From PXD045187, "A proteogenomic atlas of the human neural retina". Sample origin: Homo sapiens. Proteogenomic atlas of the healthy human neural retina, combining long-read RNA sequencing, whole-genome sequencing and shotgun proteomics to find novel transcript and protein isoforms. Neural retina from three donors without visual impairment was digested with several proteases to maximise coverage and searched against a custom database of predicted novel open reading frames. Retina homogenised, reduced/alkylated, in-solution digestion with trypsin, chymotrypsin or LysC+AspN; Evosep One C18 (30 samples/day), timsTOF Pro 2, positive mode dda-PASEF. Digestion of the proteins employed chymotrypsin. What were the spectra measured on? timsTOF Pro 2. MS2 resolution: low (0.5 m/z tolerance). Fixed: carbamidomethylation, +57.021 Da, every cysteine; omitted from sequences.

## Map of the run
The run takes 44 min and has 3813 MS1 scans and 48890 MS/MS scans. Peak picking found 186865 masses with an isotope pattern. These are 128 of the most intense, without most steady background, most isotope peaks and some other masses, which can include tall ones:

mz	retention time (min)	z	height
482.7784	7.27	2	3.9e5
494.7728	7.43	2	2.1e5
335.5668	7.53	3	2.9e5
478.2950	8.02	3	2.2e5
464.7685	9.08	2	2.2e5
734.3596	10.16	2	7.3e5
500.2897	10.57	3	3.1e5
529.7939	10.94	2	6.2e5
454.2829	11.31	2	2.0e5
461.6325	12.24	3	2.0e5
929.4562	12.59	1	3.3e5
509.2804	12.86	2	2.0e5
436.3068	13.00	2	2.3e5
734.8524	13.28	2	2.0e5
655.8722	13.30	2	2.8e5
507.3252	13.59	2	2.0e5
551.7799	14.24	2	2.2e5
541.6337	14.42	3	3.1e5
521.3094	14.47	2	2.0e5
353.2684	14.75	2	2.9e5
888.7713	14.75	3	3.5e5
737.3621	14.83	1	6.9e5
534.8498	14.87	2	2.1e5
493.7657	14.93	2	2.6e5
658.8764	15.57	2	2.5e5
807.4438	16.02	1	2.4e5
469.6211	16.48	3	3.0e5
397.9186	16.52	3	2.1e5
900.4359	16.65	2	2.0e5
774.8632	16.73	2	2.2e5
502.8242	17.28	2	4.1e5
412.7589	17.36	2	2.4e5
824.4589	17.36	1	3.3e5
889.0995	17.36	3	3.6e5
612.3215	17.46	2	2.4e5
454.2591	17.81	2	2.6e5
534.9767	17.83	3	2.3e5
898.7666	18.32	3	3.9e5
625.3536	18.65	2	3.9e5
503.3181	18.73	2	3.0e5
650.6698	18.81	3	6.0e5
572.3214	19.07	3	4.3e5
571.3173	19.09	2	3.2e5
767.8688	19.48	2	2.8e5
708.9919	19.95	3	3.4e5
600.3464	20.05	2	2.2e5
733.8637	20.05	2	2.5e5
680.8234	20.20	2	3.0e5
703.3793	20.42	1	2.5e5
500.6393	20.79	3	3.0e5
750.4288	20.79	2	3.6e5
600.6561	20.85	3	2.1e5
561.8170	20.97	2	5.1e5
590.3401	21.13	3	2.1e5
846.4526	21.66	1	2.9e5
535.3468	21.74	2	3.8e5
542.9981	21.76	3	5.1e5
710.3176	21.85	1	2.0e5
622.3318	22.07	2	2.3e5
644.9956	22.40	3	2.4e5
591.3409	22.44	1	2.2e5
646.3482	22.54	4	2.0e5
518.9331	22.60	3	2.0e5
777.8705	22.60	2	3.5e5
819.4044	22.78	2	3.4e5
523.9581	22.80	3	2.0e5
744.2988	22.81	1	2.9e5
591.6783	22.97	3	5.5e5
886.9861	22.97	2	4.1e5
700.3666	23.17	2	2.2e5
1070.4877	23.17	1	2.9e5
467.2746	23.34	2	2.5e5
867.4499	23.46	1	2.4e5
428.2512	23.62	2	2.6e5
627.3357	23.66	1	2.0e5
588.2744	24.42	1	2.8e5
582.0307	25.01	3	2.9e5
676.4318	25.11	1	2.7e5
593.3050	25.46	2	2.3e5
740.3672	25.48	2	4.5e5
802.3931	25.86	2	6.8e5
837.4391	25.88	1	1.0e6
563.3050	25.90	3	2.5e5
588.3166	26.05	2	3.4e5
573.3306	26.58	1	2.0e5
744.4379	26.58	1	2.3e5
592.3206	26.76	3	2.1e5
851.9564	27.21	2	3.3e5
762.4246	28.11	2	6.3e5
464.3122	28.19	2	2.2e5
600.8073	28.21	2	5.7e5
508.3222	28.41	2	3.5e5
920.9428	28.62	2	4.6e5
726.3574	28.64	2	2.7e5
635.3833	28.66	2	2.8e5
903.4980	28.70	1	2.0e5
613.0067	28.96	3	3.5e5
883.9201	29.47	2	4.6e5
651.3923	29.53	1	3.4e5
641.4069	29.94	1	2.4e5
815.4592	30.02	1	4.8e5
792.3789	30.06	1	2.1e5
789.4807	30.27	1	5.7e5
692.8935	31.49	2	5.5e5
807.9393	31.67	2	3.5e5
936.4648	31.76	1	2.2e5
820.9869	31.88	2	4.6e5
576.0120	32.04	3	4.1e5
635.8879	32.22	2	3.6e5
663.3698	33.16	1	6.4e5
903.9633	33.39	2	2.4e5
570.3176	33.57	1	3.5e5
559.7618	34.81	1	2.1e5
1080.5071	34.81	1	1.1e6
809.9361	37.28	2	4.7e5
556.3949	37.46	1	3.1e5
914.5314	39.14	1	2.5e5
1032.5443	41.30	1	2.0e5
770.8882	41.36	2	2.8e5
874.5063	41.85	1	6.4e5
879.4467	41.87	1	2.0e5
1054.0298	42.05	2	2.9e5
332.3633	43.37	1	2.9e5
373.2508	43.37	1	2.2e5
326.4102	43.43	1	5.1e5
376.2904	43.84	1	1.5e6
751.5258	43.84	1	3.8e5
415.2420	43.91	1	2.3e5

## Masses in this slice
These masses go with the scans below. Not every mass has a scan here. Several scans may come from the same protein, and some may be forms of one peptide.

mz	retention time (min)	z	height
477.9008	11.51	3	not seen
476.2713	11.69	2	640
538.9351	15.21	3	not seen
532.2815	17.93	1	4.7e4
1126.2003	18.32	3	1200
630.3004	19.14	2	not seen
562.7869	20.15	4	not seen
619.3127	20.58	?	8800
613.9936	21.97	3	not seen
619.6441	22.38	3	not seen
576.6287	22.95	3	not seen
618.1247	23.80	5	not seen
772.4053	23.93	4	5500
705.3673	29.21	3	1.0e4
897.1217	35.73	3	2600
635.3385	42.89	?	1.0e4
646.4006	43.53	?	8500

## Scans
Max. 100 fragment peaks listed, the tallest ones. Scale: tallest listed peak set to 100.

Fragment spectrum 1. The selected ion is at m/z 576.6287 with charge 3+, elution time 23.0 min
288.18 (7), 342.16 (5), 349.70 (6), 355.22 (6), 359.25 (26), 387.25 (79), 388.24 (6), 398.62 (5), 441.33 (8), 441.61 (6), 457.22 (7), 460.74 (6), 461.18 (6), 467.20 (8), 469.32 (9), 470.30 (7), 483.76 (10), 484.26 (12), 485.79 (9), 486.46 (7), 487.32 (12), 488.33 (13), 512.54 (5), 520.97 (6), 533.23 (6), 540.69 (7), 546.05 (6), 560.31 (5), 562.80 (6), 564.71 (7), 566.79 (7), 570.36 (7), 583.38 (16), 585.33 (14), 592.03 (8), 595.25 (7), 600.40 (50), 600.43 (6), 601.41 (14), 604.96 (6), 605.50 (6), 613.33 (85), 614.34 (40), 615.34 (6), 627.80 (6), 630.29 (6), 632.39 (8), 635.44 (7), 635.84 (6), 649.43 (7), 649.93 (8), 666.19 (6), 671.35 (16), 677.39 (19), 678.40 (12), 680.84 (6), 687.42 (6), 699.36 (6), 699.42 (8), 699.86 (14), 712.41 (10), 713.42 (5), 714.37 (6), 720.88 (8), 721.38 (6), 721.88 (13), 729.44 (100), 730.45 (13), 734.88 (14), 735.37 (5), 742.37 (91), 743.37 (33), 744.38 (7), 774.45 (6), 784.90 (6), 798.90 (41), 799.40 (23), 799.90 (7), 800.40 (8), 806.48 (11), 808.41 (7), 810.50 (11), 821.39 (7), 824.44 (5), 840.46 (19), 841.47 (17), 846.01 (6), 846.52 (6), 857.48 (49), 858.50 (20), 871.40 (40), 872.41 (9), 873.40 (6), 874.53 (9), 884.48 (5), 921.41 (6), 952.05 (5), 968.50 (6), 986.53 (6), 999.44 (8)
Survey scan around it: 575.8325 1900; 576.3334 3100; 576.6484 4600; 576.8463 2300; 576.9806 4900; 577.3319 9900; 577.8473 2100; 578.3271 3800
Peptide call: RMVPEEEQELRAQL
P(correct): 99%
Protein: Retinaldehyde-binding protein 1 (RLBP1, P12271)
Explained peaks:
288.18  b2
359.25  a3
387.25  b3
388.24  b3 iso1
469.32  y4-H2O
484.26  b4
487.32  y4
583.38  y5-NH3
585.33  a5
600.40  y5
613.33  b5
614.34  b5 iso1
671.35  y11^2
720.88  y12^2
729.44  y6
730.45  y6 iso1
734.88  b12^2
742.37  b6
743.37  b6 iso1
798.90  b13^2
840.46  y7-NH3
857.48  y7
858.50  y7 iso1
871.40  b7
872.41  b7 iso1
986.53  y8
999.44  b8

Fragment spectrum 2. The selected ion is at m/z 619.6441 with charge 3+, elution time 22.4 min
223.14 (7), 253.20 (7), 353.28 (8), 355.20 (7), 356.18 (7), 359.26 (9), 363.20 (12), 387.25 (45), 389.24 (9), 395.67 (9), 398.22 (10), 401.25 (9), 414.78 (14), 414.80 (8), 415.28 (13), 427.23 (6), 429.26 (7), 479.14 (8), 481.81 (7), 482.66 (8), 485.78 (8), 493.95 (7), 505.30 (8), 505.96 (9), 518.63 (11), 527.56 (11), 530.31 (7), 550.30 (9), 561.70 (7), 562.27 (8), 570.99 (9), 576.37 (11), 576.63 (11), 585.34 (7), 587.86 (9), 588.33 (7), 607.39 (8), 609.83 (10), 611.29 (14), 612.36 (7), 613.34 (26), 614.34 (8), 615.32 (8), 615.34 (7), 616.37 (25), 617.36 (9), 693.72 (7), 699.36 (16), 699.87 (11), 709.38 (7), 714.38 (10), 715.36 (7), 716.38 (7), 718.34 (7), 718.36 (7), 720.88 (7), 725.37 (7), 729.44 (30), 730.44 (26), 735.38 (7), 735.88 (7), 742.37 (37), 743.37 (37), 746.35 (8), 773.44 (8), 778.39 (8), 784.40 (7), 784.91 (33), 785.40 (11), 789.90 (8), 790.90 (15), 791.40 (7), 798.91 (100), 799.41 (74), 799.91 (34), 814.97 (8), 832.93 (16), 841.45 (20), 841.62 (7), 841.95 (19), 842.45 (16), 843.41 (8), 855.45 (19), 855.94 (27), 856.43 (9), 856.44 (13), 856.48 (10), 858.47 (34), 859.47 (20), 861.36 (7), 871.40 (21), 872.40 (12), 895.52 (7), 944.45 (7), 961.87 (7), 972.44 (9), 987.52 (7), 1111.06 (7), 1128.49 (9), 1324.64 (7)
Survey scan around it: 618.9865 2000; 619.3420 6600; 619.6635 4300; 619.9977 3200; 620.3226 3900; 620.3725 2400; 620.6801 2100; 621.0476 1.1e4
Relative to scan 1, this peptide measures about 129.05 Da heavier. The peaks in common include that scan's b3, b5, b6, b7 and b13^2. Shifted by that mass, divided by the ion's charge: scan 1's b8 to 1128.49 (b9 here), y4 to 616.37 (y5 here), y5 to 729.44 (y6 here), y6 to 858.47 (y7 here), y11^2 to 735.88 (y12^2 here).
Peptide call: RMVPEEEQELRAQLE
P(correct): 99%
Protein: Retinaldehyde-binding protein 1 (RLBP1, P12271)
Explained peaks:
359.26  a3
387.25  b3
389.24  y3
427.23  b7-H2O^2
493.95  y8^2
585.34  a5
613.34  b5
614.34  b5 iso1
616.37  y5
617.36  y5 iso1
699.36  b11^2
714.38  a6
725.37  b6-NH3
729.44  y6
735.88  y12^2
742.37  b6
784.91  y13^2
789.90  b13-H2O^2
798.91  b13^2
841.45  y7-NH3
841.95  y14-H2O^2
855.45  b14^2
858.47  y7
859.47  y7 iso1
871.40  b7
872.40  b7 iso1
1128.49  b9

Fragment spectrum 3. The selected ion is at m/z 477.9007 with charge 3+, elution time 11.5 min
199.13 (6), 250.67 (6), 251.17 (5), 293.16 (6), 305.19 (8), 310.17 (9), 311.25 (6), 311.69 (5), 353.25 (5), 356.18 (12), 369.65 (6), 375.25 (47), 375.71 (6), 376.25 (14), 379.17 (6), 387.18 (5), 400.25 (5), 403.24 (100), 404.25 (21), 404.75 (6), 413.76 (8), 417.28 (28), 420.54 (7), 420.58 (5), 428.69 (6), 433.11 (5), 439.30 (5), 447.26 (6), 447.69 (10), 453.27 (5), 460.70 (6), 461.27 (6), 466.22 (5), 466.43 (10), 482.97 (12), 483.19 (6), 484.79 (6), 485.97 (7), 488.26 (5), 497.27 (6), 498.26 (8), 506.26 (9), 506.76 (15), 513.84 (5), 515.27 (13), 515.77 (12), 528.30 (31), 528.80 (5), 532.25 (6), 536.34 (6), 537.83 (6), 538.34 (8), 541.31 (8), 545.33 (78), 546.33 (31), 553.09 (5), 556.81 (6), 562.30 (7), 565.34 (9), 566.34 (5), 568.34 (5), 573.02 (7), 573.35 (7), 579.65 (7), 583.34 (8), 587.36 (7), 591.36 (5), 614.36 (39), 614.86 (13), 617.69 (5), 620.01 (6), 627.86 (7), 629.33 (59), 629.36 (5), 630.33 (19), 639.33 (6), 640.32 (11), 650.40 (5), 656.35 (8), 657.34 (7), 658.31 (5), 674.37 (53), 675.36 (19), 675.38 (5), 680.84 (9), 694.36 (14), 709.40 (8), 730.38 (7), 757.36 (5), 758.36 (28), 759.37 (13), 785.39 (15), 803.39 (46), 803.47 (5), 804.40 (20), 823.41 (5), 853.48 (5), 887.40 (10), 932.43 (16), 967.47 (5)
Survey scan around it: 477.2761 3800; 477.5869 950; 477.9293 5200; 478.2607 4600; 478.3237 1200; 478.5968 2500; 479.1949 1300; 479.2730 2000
Peptide call: RM[Oxidation]VPEEEQELR
P(correct): 99%
Protein: Retinaldehyde-binding protein 1 (RLBP1, P12271)
Explained peaks:
375.25  a3
400.25  y3-NH3
403.24  b3
404.25  b3 iso1
417.28  y3
506.26  y8-H2O^2
515.27  y8^2
528.30  y4-NH3
545.33  y4
546.33  y4 iso1
629.33  b5 or b10^2
656.35  y5-H2O
674.37  y5
675.36  y5 iso1
758.36  b6
759.37  b6 iso1
785.39  y6-H2O
803.39  y6
887.40  b7
932.43  y7

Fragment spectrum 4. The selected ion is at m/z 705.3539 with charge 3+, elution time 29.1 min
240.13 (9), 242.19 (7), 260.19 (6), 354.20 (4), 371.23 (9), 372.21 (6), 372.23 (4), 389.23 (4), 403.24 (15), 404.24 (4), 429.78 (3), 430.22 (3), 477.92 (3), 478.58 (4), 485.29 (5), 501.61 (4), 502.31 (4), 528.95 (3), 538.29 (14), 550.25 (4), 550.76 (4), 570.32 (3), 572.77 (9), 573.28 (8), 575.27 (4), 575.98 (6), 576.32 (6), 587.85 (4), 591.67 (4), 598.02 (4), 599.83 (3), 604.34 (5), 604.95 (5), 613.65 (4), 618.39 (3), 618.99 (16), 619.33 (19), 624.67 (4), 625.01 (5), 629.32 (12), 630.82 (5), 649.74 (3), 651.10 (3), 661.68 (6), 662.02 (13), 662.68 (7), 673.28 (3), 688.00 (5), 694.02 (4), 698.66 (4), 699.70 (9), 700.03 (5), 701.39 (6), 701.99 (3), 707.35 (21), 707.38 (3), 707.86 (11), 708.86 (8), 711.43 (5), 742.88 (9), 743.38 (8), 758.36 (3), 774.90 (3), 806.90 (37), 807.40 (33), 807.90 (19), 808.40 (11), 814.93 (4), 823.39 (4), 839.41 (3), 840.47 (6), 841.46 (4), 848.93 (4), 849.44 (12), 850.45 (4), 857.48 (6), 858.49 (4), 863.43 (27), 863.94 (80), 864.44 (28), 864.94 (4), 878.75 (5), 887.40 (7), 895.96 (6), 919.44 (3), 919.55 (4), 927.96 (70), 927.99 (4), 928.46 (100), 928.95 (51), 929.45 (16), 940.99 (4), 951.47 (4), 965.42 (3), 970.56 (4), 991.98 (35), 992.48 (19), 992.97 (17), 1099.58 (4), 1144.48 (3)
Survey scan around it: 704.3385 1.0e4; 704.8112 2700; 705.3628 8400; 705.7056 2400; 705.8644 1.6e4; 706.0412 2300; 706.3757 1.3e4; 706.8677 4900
Compared with scan 3, the neutral mass is about 682.36 Da heavier. The peaks in common include that scan's b3, b6 and b7. Moved by the same mass: scan 3's y3 to 1099.58 (y9 here).
Peptide call: RM[Oxidation]VPEEEQELRAQLEQL
P(correct): 99%
Protein: Retinaldehyde-binding protein 1 (RLBP1, P12271)
Explained peaks:
260.19  y2
371.23  y3-H2O
389.23  y3
403.24  b3
404.24  b3 iso1
502.31  y4
538.29  b13^3
572.77  b9^2
619.33  b15^3
629.32  b5 or b10^2
662.02  b16^3
699.70  parent-H2O^3
701.39  y6
707.35  b11^2
742.88  b12^2
758.36  b6
806.90  b13^2
857.48  y7
858.49  y7 iso1
863.43  b14^2
887.40  b7
927.96  b15^2
991.98  b16^2
1099.58  y9
1144.48  b9

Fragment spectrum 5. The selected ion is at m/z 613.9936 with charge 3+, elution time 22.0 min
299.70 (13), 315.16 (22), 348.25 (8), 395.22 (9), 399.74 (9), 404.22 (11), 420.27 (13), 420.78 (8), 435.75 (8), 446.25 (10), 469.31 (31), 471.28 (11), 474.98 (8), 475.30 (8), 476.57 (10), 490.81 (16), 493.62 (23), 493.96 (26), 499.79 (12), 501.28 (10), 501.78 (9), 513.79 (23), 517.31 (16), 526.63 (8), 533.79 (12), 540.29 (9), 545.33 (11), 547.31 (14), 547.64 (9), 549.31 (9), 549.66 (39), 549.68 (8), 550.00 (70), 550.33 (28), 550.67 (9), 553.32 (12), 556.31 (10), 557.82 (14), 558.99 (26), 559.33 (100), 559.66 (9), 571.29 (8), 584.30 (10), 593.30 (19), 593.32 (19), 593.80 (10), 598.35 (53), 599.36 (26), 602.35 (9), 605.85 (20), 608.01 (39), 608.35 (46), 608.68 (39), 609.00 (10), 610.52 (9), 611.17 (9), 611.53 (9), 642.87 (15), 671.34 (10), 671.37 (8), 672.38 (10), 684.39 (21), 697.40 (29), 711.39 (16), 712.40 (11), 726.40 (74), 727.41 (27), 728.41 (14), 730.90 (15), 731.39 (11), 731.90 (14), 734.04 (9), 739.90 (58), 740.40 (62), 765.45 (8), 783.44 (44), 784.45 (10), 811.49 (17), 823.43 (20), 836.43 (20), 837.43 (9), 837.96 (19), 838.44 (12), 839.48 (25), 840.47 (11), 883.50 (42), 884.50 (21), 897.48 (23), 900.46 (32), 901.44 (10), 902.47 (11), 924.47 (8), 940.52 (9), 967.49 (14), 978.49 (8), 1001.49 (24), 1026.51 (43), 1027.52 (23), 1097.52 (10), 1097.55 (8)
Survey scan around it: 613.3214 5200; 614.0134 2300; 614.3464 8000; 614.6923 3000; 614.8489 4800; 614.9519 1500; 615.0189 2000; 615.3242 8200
Peptide call: RAQLEQLTTKDHGPVF
P(correct): 99%
Protein: Retinaldehyde-binding protein 1 (RLBP1, P12271)
Explained peaks:
299.70  b5^2
420.27  b7^2
469.31  b4
474.98  b12^3
501.28  y9^2
556.31  y5
557.82  y10^2
559.33  b15^3
598.35  b5
599.36  b5 iso1
608.35  parent-H2O^3
642.87  b11^2
671.34  y6
711.39  b12^2
726.40  b6
727.41  b6 iso1
739.90  b13^2
837.96  b15^2
839.48  b7
840.47  b7 iso1
900.46  y8
901.44  y8 iso1
940.52  b8
1001.49  y9

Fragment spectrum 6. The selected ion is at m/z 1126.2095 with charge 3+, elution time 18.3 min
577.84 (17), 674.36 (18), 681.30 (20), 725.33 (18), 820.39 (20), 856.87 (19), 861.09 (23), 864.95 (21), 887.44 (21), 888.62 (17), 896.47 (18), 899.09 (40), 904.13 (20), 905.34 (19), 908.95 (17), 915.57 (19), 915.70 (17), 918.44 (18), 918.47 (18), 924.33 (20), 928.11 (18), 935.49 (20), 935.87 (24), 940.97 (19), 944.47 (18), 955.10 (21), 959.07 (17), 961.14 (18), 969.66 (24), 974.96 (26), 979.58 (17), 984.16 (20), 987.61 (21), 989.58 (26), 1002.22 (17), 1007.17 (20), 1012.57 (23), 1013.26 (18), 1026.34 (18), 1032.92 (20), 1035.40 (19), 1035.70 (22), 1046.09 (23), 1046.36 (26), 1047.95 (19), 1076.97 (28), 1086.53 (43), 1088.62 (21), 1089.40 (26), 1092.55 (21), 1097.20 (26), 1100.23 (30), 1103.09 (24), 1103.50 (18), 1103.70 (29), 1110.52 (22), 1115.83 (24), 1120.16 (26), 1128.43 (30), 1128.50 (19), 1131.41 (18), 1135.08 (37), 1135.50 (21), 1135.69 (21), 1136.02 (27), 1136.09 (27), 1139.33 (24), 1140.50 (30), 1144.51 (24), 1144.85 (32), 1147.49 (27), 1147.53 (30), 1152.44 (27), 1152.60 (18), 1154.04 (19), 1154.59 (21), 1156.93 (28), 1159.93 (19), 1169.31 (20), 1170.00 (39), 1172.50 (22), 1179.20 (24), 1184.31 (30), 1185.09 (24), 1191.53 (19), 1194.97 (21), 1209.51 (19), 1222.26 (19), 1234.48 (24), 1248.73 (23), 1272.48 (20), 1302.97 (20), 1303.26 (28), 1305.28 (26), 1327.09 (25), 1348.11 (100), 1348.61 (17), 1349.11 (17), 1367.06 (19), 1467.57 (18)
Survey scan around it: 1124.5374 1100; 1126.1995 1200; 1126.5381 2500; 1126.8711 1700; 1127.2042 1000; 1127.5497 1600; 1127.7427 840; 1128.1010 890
Peptide call: unknown

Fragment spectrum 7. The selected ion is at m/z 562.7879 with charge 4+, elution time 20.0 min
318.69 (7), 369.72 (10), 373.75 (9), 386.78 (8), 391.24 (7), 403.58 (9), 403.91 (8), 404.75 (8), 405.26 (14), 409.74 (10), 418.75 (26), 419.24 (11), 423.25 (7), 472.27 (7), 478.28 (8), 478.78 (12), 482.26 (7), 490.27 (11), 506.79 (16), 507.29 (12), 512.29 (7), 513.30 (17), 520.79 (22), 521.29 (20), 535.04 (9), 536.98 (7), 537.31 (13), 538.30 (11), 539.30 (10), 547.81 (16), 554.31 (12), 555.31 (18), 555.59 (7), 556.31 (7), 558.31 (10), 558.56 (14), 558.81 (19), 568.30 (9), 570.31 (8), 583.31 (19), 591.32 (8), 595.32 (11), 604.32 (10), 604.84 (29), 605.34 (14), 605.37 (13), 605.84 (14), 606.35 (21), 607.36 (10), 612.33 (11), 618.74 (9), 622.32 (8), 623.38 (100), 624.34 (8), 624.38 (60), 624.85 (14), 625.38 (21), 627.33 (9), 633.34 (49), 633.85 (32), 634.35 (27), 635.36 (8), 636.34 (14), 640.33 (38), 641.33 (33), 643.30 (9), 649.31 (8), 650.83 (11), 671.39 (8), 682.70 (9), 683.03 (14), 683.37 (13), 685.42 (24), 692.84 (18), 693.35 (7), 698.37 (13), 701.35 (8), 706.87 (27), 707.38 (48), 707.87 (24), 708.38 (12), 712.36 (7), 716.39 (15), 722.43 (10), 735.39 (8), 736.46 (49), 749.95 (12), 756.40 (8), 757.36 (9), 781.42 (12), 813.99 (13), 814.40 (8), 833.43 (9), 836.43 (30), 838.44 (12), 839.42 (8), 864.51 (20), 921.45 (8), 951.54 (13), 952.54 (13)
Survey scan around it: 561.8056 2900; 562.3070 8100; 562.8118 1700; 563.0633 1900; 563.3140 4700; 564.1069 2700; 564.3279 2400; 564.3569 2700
Peptide call: TTKDHGPVFGPCSQLPRHTL
P(correct): 99%
Protein: Retinaldehyde-binding protein 1 (RLBP1, P12271)
Explained peaks:
520.79  b10^2
583.31  b5
604.84  y10^2
606.35  y5-NH3
607.36  y5-NH3 iso1
622.32  b6-H2O
623.38  y5
633.34  y11^2
640.33  b6
649.31  b12^2
692.84  b13^2
706.87  y12^2
736.46  y6
756.40  y13^2
833.43  y15^2
836.43  b8
864.51  y7
951.54  y8

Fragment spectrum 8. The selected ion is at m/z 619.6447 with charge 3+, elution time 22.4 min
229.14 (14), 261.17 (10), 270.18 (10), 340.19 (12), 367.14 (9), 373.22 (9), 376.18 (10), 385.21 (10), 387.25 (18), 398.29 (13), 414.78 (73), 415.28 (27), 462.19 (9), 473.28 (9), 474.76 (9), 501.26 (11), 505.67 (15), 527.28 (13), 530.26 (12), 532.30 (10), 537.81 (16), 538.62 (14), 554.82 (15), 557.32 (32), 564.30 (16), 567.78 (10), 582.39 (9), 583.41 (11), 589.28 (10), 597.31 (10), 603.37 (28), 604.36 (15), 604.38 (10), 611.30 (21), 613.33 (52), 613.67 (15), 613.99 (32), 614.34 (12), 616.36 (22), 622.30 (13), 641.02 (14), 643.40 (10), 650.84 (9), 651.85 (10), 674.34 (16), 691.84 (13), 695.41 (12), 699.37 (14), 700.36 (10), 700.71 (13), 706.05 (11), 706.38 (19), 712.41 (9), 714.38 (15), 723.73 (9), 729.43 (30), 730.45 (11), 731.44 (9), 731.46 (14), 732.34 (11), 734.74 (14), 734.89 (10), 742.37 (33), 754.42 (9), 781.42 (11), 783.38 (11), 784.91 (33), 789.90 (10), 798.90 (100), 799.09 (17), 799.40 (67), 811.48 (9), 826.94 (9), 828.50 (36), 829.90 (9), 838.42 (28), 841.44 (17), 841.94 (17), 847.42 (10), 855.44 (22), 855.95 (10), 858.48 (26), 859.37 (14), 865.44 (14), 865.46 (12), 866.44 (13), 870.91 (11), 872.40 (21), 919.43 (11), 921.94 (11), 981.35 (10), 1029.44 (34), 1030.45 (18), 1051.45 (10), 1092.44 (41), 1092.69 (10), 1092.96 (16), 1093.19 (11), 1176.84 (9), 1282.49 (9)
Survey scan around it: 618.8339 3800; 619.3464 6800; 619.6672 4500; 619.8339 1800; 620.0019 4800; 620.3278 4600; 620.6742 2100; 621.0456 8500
The same precursor as scan 2 and at about the same time. Shared peaks include that scan's b5, b6, b11^2, b13^2, b14^2, y5, y6 and y7.
Peptide call: RMVPEEEQELRAQLE
P(correct): 99%
Protein: Retinaldehyde-binding protein 1 (RLBP1, P12271)
Explained peaks:
261.17  y2
270.18  b2-H2O
387.25  b3
613.33  b5
613.99  parent-H2O^3
616.36  y5
699.37  b11^2
712.41  y6-NH3
714.38  a6
729.43  y6
730.45  y6 iso1
734.89  b12^2
742.37  b6
798.90  b13^2
855.44  b14^2
858.48  y7
859.37  y7 iso1

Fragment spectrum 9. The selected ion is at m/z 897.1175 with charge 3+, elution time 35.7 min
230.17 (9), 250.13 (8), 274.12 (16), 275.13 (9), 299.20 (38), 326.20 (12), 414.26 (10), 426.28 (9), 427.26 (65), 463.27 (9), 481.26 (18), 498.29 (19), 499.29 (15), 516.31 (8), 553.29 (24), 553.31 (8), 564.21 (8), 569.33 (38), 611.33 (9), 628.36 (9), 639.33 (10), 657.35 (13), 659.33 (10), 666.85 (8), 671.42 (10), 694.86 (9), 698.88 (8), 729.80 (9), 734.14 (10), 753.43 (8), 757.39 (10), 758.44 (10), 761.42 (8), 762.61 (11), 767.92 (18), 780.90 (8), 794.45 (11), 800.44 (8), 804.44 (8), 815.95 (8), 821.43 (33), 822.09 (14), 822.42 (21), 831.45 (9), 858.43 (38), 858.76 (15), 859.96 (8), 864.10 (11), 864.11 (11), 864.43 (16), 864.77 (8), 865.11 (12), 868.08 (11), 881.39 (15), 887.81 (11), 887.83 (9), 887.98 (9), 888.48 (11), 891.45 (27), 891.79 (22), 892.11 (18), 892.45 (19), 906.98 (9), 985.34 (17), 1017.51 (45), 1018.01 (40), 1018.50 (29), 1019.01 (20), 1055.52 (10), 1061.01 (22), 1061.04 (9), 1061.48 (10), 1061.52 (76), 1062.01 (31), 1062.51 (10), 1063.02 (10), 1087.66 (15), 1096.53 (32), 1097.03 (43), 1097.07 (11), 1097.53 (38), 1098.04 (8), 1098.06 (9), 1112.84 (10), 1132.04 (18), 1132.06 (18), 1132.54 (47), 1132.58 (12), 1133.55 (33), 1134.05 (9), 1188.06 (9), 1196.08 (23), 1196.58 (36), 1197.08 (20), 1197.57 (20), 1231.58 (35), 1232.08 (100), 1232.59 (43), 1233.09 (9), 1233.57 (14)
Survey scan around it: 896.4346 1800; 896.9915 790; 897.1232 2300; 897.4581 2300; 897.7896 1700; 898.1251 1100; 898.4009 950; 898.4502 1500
Peptide call: VQAQAASGEELAVAVAERVQEKDSGF
P(correct): 90%
Protein: Retinaldehyde-binding protein 1 (RLBP1, P12271)
Explained peaks:
299.20  b3
427.26  b4
481.26  b5-NH3
498.29  b5
553.29  y5
569.33  b6
639.33  b7-NH3
767.92  y14^2
821.43  y24^3
1017.51  y19^2
1061.52  y20^2
1097.03  y21^2
1132.54  y22^2
1196.58  y23^2
1232.08  y24^2

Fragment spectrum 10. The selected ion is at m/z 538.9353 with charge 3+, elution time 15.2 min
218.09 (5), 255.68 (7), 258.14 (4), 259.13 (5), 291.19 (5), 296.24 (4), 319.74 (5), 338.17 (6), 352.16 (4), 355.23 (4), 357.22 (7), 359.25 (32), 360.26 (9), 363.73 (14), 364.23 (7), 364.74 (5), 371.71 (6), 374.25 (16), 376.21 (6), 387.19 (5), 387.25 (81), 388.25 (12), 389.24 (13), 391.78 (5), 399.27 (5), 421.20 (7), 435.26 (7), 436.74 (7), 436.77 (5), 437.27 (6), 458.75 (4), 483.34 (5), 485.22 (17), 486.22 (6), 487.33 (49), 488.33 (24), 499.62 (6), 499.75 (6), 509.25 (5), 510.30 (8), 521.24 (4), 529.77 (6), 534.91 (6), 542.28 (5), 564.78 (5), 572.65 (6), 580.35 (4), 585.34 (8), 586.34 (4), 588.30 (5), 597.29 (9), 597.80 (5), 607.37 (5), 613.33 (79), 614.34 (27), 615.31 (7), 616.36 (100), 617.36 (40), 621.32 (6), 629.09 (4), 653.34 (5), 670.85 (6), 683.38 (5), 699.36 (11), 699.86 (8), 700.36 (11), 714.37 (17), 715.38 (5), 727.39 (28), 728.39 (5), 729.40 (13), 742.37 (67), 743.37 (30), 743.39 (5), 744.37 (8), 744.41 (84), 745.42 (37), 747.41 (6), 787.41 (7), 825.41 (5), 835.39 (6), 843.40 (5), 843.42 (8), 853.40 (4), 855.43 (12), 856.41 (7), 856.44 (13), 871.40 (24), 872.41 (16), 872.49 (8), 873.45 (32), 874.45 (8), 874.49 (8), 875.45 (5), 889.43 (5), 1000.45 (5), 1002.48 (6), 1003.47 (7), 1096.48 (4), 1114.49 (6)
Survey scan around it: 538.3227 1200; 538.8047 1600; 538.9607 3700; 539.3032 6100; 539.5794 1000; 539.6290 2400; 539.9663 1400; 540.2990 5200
Relative to scan 1, the neutral mass is about 113.08 Da lighter. Recurring here: scan 1's b3, b5, b6 and b7. Moved by the same mass: scan 1's y4 to 374.25 (y3 here), y5 to 487.33 (y4 here), y6 to 616.36 (y5 here), y7 to 744.41 (y6 here), y8 to 873.45 (y7 here).
Peptide call: RMVPEEEQELRAQ
P(correct): 99%
Protein: Retinaldehyde-binding protein 1 (RLBP1, P12271)
Explained peaks:
218.09  y2
357.22  y3-NH3
359.25  a3
371.71  b6^2
374.25  y3
387.25  b3
388.25  b3 iso1
437.27  y7^2
487.33  y4
564.78  b9^2
585.34  a5
613.33  b5
614.34  b5 iso1
616.36  y5
617.36  y5 iso1
621.32  b10^2
699.36  b11^2
727.39  y6-NH3
728.39  y6-NH3 iso1
742.37  b6
743.37  b6 iso1
744.41  y6
745.42  y6 iso1
855.43  y7-H2O
856.44  y7-NH3
871.40  b7
872.41  b7 iso1
873.45  y7
874.45  y7 iso1
1002.48  y8

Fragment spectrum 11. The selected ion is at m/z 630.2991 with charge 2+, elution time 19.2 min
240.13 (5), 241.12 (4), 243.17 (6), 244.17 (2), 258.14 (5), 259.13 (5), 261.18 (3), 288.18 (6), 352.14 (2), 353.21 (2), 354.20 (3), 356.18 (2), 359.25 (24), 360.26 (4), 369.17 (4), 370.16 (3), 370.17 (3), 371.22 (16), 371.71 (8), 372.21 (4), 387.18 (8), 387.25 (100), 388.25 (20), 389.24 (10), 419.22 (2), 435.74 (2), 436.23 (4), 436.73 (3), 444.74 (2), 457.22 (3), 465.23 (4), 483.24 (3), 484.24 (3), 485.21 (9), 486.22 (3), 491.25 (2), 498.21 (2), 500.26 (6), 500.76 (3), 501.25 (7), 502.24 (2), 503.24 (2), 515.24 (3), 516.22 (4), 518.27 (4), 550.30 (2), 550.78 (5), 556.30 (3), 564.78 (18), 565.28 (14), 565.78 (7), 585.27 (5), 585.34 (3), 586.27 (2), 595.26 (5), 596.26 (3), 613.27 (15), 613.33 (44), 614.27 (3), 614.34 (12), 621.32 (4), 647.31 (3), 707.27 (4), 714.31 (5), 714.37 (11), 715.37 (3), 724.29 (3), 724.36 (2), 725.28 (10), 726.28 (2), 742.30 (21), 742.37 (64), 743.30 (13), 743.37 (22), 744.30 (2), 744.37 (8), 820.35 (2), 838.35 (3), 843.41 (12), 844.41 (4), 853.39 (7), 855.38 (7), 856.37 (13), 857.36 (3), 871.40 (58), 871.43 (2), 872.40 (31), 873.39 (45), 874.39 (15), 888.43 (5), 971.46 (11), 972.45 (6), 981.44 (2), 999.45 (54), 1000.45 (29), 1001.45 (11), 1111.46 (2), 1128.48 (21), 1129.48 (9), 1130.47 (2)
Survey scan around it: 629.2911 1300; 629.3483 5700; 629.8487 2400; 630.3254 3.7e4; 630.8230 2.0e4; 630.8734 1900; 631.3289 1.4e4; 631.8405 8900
Relative to scan 10, the neutral mass is about 355.20 Da lighter. Recurring here: that scan's b3, b5, b6, b6^2, b7 and b9^2. Moved by the same mass: that scan's y5 to 261.18 (y2 here), y6 to 389.24 (y3 here), y7 to 518.27 (y4 here), y8 to 647.31 (y5 here).
Peptide call: RMVPEEEQEL
P(correct): 99%
Protein: Retinaldehyde-binding protein 1 (RLBP1, P12271)
Explained peaks:
243.17  y2-H2O
261.18  y2
288.18  b2
359.25  a3
369.17  b3-H2O
371.22  y3-H2O
371.71  b6^2
387.25  b3
388.25  b3 iso1
389.24  y3
484.24  b4
501.25  y4-NH3
502.24  y4-NH3 iso1
518.27  y4
564.78  b9^2
585.34  a5
595.26  b5-H2O
613.33  b5
614.27  b5 iso1
647.31  y5
714.37  a6
724.29  b6-H2O
725.28  b6-NH3
726.28  b6-NH3 iso1
742.37  b6
743.30  b6 iso1
843.41  a7
853.39  b7-H2O
855.38  y7-H2O
856.37  y7-NH3
857.36  y7-NH3 iso1
871.40  b7
873.39  y7
874.39  y7 iso1
971.46  a8
981.44  b8-H2O
999.45  b8
1000.45  b8 iso1
1111.46  b9-NH3
1128.48  b9
1129.48  b9 iso1

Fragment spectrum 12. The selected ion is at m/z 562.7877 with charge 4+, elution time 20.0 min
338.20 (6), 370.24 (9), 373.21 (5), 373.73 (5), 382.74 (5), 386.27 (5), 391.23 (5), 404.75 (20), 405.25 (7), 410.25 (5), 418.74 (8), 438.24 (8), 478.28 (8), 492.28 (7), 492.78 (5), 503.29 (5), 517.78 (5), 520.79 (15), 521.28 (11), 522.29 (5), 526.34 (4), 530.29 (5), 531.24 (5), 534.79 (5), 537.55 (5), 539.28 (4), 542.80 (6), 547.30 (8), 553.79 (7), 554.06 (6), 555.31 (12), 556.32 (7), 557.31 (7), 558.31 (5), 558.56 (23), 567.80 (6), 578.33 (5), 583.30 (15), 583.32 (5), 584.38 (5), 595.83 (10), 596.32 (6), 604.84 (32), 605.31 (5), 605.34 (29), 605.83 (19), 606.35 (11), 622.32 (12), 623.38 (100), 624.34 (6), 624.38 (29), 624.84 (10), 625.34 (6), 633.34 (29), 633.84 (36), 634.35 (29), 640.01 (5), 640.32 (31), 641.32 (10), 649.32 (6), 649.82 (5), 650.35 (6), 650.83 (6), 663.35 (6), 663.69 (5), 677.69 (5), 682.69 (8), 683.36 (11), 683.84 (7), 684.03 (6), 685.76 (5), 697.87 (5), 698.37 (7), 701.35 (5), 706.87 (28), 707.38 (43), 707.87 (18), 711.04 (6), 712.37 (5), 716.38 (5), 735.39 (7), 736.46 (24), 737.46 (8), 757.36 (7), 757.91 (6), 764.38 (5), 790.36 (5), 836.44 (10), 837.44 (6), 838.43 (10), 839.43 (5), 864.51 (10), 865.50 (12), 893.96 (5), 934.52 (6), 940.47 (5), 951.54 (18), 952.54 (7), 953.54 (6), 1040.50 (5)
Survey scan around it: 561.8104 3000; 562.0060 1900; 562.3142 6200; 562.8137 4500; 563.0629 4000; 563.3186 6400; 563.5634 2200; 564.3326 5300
The same precursor as scan 7 and at about the same time. The peaks in common include scan 7's b10^2, y5, y6, y7, y8, y10^2, y11^2 and y12^2.
Peptide call: TTKDHGPVFGPCSQLPRHTL
P(correct): 99%
Protein: Retinaldehyde-binding protein 1 (RLBP1, P12271)
Explained peaks:
370.24  y3
418.74  b8^2
520.79  b10^2
526.34  y4
555.31  a5
558.56  parent-H2O^4
583.30  b5
595.83  y10-H2O^2 or y16-H2O^3
604.84  y10^2
622.32  b6-H2O
623.38  y5
633.34  y11^2
640.32  b6
641.32  b6 iso1
706.87  y12^2
736.46  y6
836.44  b8
837.44  b8 iso1
864.51  y7
951.54  y8
952.54  y8 iso1
1040.50  b10

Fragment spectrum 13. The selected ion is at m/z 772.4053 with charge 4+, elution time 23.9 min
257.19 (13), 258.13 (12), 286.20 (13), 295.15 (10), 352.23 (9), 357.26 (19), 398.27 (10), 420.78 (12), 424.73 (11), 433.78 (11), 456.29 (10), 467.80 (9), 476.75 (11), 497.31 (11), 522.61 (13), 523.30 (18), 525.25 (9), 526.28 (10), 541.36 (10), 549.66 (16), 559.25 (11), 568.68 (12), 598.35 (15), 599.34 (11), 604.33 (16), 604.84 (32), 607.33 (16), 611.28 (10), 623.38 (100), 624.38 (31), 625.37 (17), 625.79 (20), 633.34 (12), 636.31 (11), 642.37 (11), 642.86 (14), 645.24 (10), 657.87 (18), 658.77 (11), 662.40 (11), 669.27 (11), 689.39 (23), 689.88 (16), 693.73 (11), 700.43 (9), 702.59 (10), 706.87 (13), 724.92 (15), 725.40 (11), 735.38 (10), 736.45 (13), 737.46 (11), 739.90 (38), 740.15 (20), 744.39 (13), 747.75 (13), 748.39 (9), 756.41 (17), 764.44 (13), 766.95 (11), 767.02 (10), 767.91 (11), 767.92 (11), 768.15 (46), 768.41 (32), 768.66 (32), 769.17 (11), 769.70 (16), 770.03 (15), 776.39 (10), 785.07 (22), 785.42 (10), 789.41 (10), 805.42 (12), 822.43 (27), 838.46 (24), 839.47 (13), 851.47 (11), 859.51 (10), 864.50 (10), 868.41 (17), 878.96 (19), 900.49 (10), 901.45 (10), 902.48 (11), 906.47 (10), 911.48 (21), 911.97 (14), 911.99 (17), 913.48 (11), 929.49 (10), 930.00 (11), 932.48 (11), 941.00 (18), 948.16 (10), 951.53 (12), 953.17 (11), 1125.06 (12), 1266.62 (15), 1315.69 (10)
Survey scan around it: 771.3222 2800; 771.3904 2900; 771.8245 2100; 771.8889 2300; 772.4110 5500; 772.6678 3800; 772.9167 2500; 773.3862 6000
Against scan 7, this peptide measures about 838.47 Da heavier. Shared peaks include that scan's y5, y6, y7, y8, y10^2 and y13^2.
Peptide call: RAQLEQLTTKDHGPVFGPCSQLPRHTL
P(correct): 99%
Protein: Retinaldehyde-binding protein 1 (RLBP1, P12271)
Explained peaks:
352.23  y3-H2O
526.28  y4
598.35  b5
604.84  y10^2
623.38  y5
624.38  y5 iso1
642.86  b11^2
736.45  y6
739.90  b13^2
756.41  y13^2
768.15  parent-H2O^4
822.43  b7-NH3 or b22^3
864.50  y7
911.48  b16^2 or y24^3
951.53  y8

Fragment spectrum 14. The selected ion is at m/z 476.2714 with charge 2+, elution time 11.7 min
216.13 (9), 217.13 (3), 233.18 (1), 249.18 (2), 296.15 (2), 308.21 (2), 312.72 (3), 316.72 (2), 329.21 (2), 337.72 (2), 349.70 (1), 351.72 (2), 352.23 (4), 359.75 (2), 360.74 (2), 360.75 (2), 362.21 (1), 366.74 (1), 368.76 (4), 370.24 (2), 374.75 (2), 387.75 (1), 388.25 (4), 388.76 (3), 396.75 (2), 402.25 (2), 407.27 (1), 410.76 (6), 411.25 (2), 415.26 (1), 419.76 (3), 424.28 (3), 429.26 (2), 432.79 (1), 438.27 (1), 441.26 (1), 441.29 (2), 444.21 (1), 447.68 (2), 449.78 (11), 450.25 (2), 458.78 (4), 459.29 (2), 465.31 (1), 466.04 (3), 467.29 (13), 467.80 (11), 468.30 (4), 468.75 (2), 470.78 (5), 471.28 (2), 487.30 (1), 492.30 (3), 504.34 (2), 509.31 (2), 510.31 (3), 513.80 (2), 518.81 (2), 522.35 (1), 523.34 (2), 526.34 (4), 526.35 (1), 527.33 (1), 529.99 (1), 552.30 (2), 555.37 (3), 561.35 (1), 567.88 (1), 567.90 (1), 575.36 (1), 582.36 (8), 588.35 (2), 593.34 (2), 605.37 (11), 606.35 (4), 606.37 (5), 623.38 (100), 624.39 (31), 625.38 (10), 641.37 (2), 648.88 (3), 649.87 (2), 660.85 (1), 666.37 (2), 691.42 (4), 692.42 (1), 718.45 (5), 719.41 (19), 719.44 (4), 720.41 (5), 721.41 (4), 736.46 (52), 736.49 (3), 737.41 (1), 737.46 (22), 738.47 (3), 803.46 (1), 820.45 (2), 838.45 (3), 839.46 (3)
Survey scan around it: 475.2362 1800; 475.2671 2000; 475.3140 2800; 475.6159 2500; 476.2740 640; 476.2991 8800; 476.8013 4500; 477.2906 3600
Against scan 12, this peptide measures about 1296.59 Da lighter. The peaks in common include that scan's y4, y5 and y6.
Peptide call: SQLPRHTL
P(correct): 99%
Protein: Retinaldehyde-binding protein 1 (RLBP1, P12271)
Explained peaks:
216.13  b2
352.23  y3-H2O
467.29  parent-H2O^2
526.34  y4
582.36  b5
605.37  y5-H2O
623.38  y5
624.39  y5 iso1
691.42  a6
718.45  y6-H2O
719.41  b6
736.46  y6

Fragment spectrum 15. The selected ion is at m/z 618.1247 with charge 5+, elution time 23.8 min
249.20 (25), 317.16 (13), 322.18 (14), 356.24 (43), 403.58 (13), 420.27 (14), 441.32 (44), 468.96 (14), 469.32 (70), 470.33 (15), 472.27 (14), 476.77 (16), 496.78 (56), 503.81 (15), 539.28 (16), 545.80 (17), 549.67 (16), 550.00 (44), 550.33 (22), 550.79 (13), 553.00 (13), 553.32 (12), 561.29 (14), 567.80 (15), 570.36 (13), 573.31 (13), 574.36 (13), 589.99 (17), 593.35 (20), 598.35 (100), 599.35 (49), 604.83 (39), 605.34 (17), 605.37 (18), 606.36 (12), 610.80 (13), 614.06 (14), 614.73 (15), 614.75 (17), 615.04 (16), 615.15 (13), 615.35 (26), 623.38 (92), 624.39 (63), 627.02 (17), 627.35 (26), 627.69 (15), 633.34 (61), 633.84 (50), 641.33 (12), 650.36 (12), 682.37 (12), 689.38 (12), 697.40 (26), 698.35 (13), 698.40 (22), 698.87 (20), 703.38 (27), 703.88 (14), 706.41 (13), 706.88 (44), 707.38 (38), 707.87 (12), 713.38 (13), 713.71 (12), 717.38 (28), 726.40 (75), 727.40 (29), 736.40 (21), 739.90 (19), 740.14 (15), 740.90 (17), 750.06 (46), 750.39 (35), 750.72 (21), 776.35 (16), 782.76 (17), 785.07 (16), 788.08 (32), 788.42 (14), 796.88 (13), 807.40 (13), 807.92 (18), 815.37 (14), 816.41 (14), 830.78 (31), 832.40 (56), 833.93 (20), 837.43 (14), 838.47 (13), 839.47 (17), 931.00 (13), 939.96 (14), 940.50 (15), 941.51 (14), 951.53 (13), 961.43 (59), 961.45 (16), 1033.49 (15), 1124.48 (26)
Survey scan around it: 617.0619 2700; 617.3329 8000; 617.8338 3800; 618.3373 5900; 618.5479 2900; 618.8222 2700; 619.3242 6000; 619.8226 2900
The same neutral mass as scan 13, in a different charge state and at about the same time. The peaks in common include that scan's b5, b13^2, y5, y6, y8 and y10^2.
Peptide call: RAQLEQLTTKDHGPVFGPCSQLPRHTL
P(correct): 99%
Protein: Retinaldehyde-binding protein 1 (RLBP1, P12271)
Explained peaks:
356.24  b3
420.27  b7^2
469.32  b4
470.33  b4 iso1
570.36  a5
598.35  b5
599.35  b5 iso1
604.83  y10^2
623.38  y5
633.34  y11^2
726.40  b6
727.40  b6 iso1
736.40  y6
739.90  b13^2
750.06  y20^3
788.42  b14^2
830.78  y22^3
839.47  b7
939.96  b17^2
940.50  b8
951.53  y8

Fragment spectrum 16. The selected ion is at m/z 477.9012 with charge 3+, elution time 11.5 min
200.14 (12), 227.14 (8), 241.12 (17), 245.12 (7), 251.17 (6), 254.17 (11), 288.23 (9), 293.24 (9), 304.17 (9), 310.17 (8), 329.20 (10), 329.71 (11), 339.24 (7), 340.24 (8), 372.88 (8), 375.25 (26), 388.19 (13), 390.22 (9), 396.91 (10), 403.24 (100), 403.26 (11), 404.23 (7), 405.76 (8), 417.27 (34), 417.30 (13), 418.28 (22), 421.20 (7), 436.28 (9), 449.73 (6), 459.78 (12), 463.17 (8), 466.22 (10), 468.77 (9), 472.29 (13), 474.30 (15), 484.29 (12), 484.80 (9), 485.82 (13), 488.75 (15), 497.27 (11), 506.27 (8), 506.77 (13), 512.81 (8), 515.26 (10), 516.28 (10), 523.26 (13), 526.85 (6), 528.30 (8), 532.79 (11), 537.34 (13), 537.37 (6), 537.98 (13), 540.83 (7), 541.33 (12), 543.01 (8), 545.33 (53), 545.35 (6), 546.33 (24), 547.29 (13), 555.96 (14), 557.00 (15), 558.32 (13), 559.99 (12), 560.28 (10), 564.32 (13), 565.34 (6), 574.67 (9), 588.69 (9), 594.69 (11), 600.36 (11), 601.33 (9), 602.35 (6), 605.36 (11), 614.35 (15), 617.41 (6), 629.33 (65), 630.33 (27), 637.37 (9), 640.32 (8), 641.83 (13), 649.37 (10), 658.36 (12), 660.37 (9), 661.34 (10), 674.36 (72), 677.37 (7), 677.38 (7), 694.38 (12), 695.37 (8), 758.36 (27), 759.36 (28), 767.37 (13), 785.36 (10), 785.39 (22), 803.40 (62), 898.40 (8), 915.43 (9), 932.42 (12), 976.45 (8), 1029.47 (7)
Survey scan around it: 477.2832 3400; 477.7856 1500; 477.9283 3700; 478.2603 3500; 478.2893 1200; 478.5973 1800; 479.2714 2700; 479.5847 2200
Same precursor as scan 3 and at about the same time. The peaks in common include that scan's b3, b6, y3, y4, y5, y6, y7 and y8^2.
Peptide call: RM[Oxidation]VPEEEQELR
P(correct): 99%
Protein: Retinaldehyde-binding protein 1 (RLBP1, P12271)
Explained peaks:
288.23  y2
304.17  b2
375.25  a3
403.24  b3
417.27  y3
515.26  y8^2
528.30  y4-NH3
545.33  y4
629.33  b5 or b10^2
674.36  y5
758.36  b6
803.40  y6
932.42  y7
1029.47  y8

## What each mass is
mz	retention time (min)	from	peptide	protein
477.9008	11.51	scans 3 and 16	RM[Oxidation]VPEEEQELR	RLBP1
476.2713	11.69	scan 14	SQLPRHTL	RLBP1
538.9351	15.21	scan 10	RMVPEEEQELRAQ	RLBP1
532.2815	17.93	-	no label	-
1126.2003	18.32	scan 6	no label	-
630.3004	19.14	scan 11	RMVPEEEQEL	RLBP1
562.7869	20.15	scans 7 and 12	TTKDHGPVFGPCSQLPRHTL	RLBP1
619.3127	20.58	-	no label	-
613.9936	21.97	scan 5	RAQLEQLTTKDHGPVF	RLBP1
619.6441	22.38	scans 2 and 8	RMVPEEEQELRAQLE	RLBP1
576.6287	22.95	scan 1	RMVPEEEQELRAQL	RLBP1
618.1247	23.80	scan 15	RAQLEQLTTKDHGPVFGPCSQLPRHTL	RLBP1
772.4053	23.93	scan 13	RAQLEQLTTKDHGPVFGPCSQLPRHTL	RLBP1
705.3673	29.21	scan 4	RM[Oxidation]VPEEEQELRAQLEQL	RLBP1
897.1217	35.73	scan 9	VQAQAASGEELAVAVAERVQEKDSGF	RLBP1
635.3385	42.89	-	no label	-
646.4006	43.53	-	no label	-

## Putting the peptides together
- Scans 1, 2, 3, 4, 5, 7, 8, 9, 10, 11, 12, 13, 14, 15 and 16: 11 peptides of Retinaldehyde-binding protein 1 (RLBP1, P12271). These scans cover residues 9-45 and 70-95 of its 317 residues.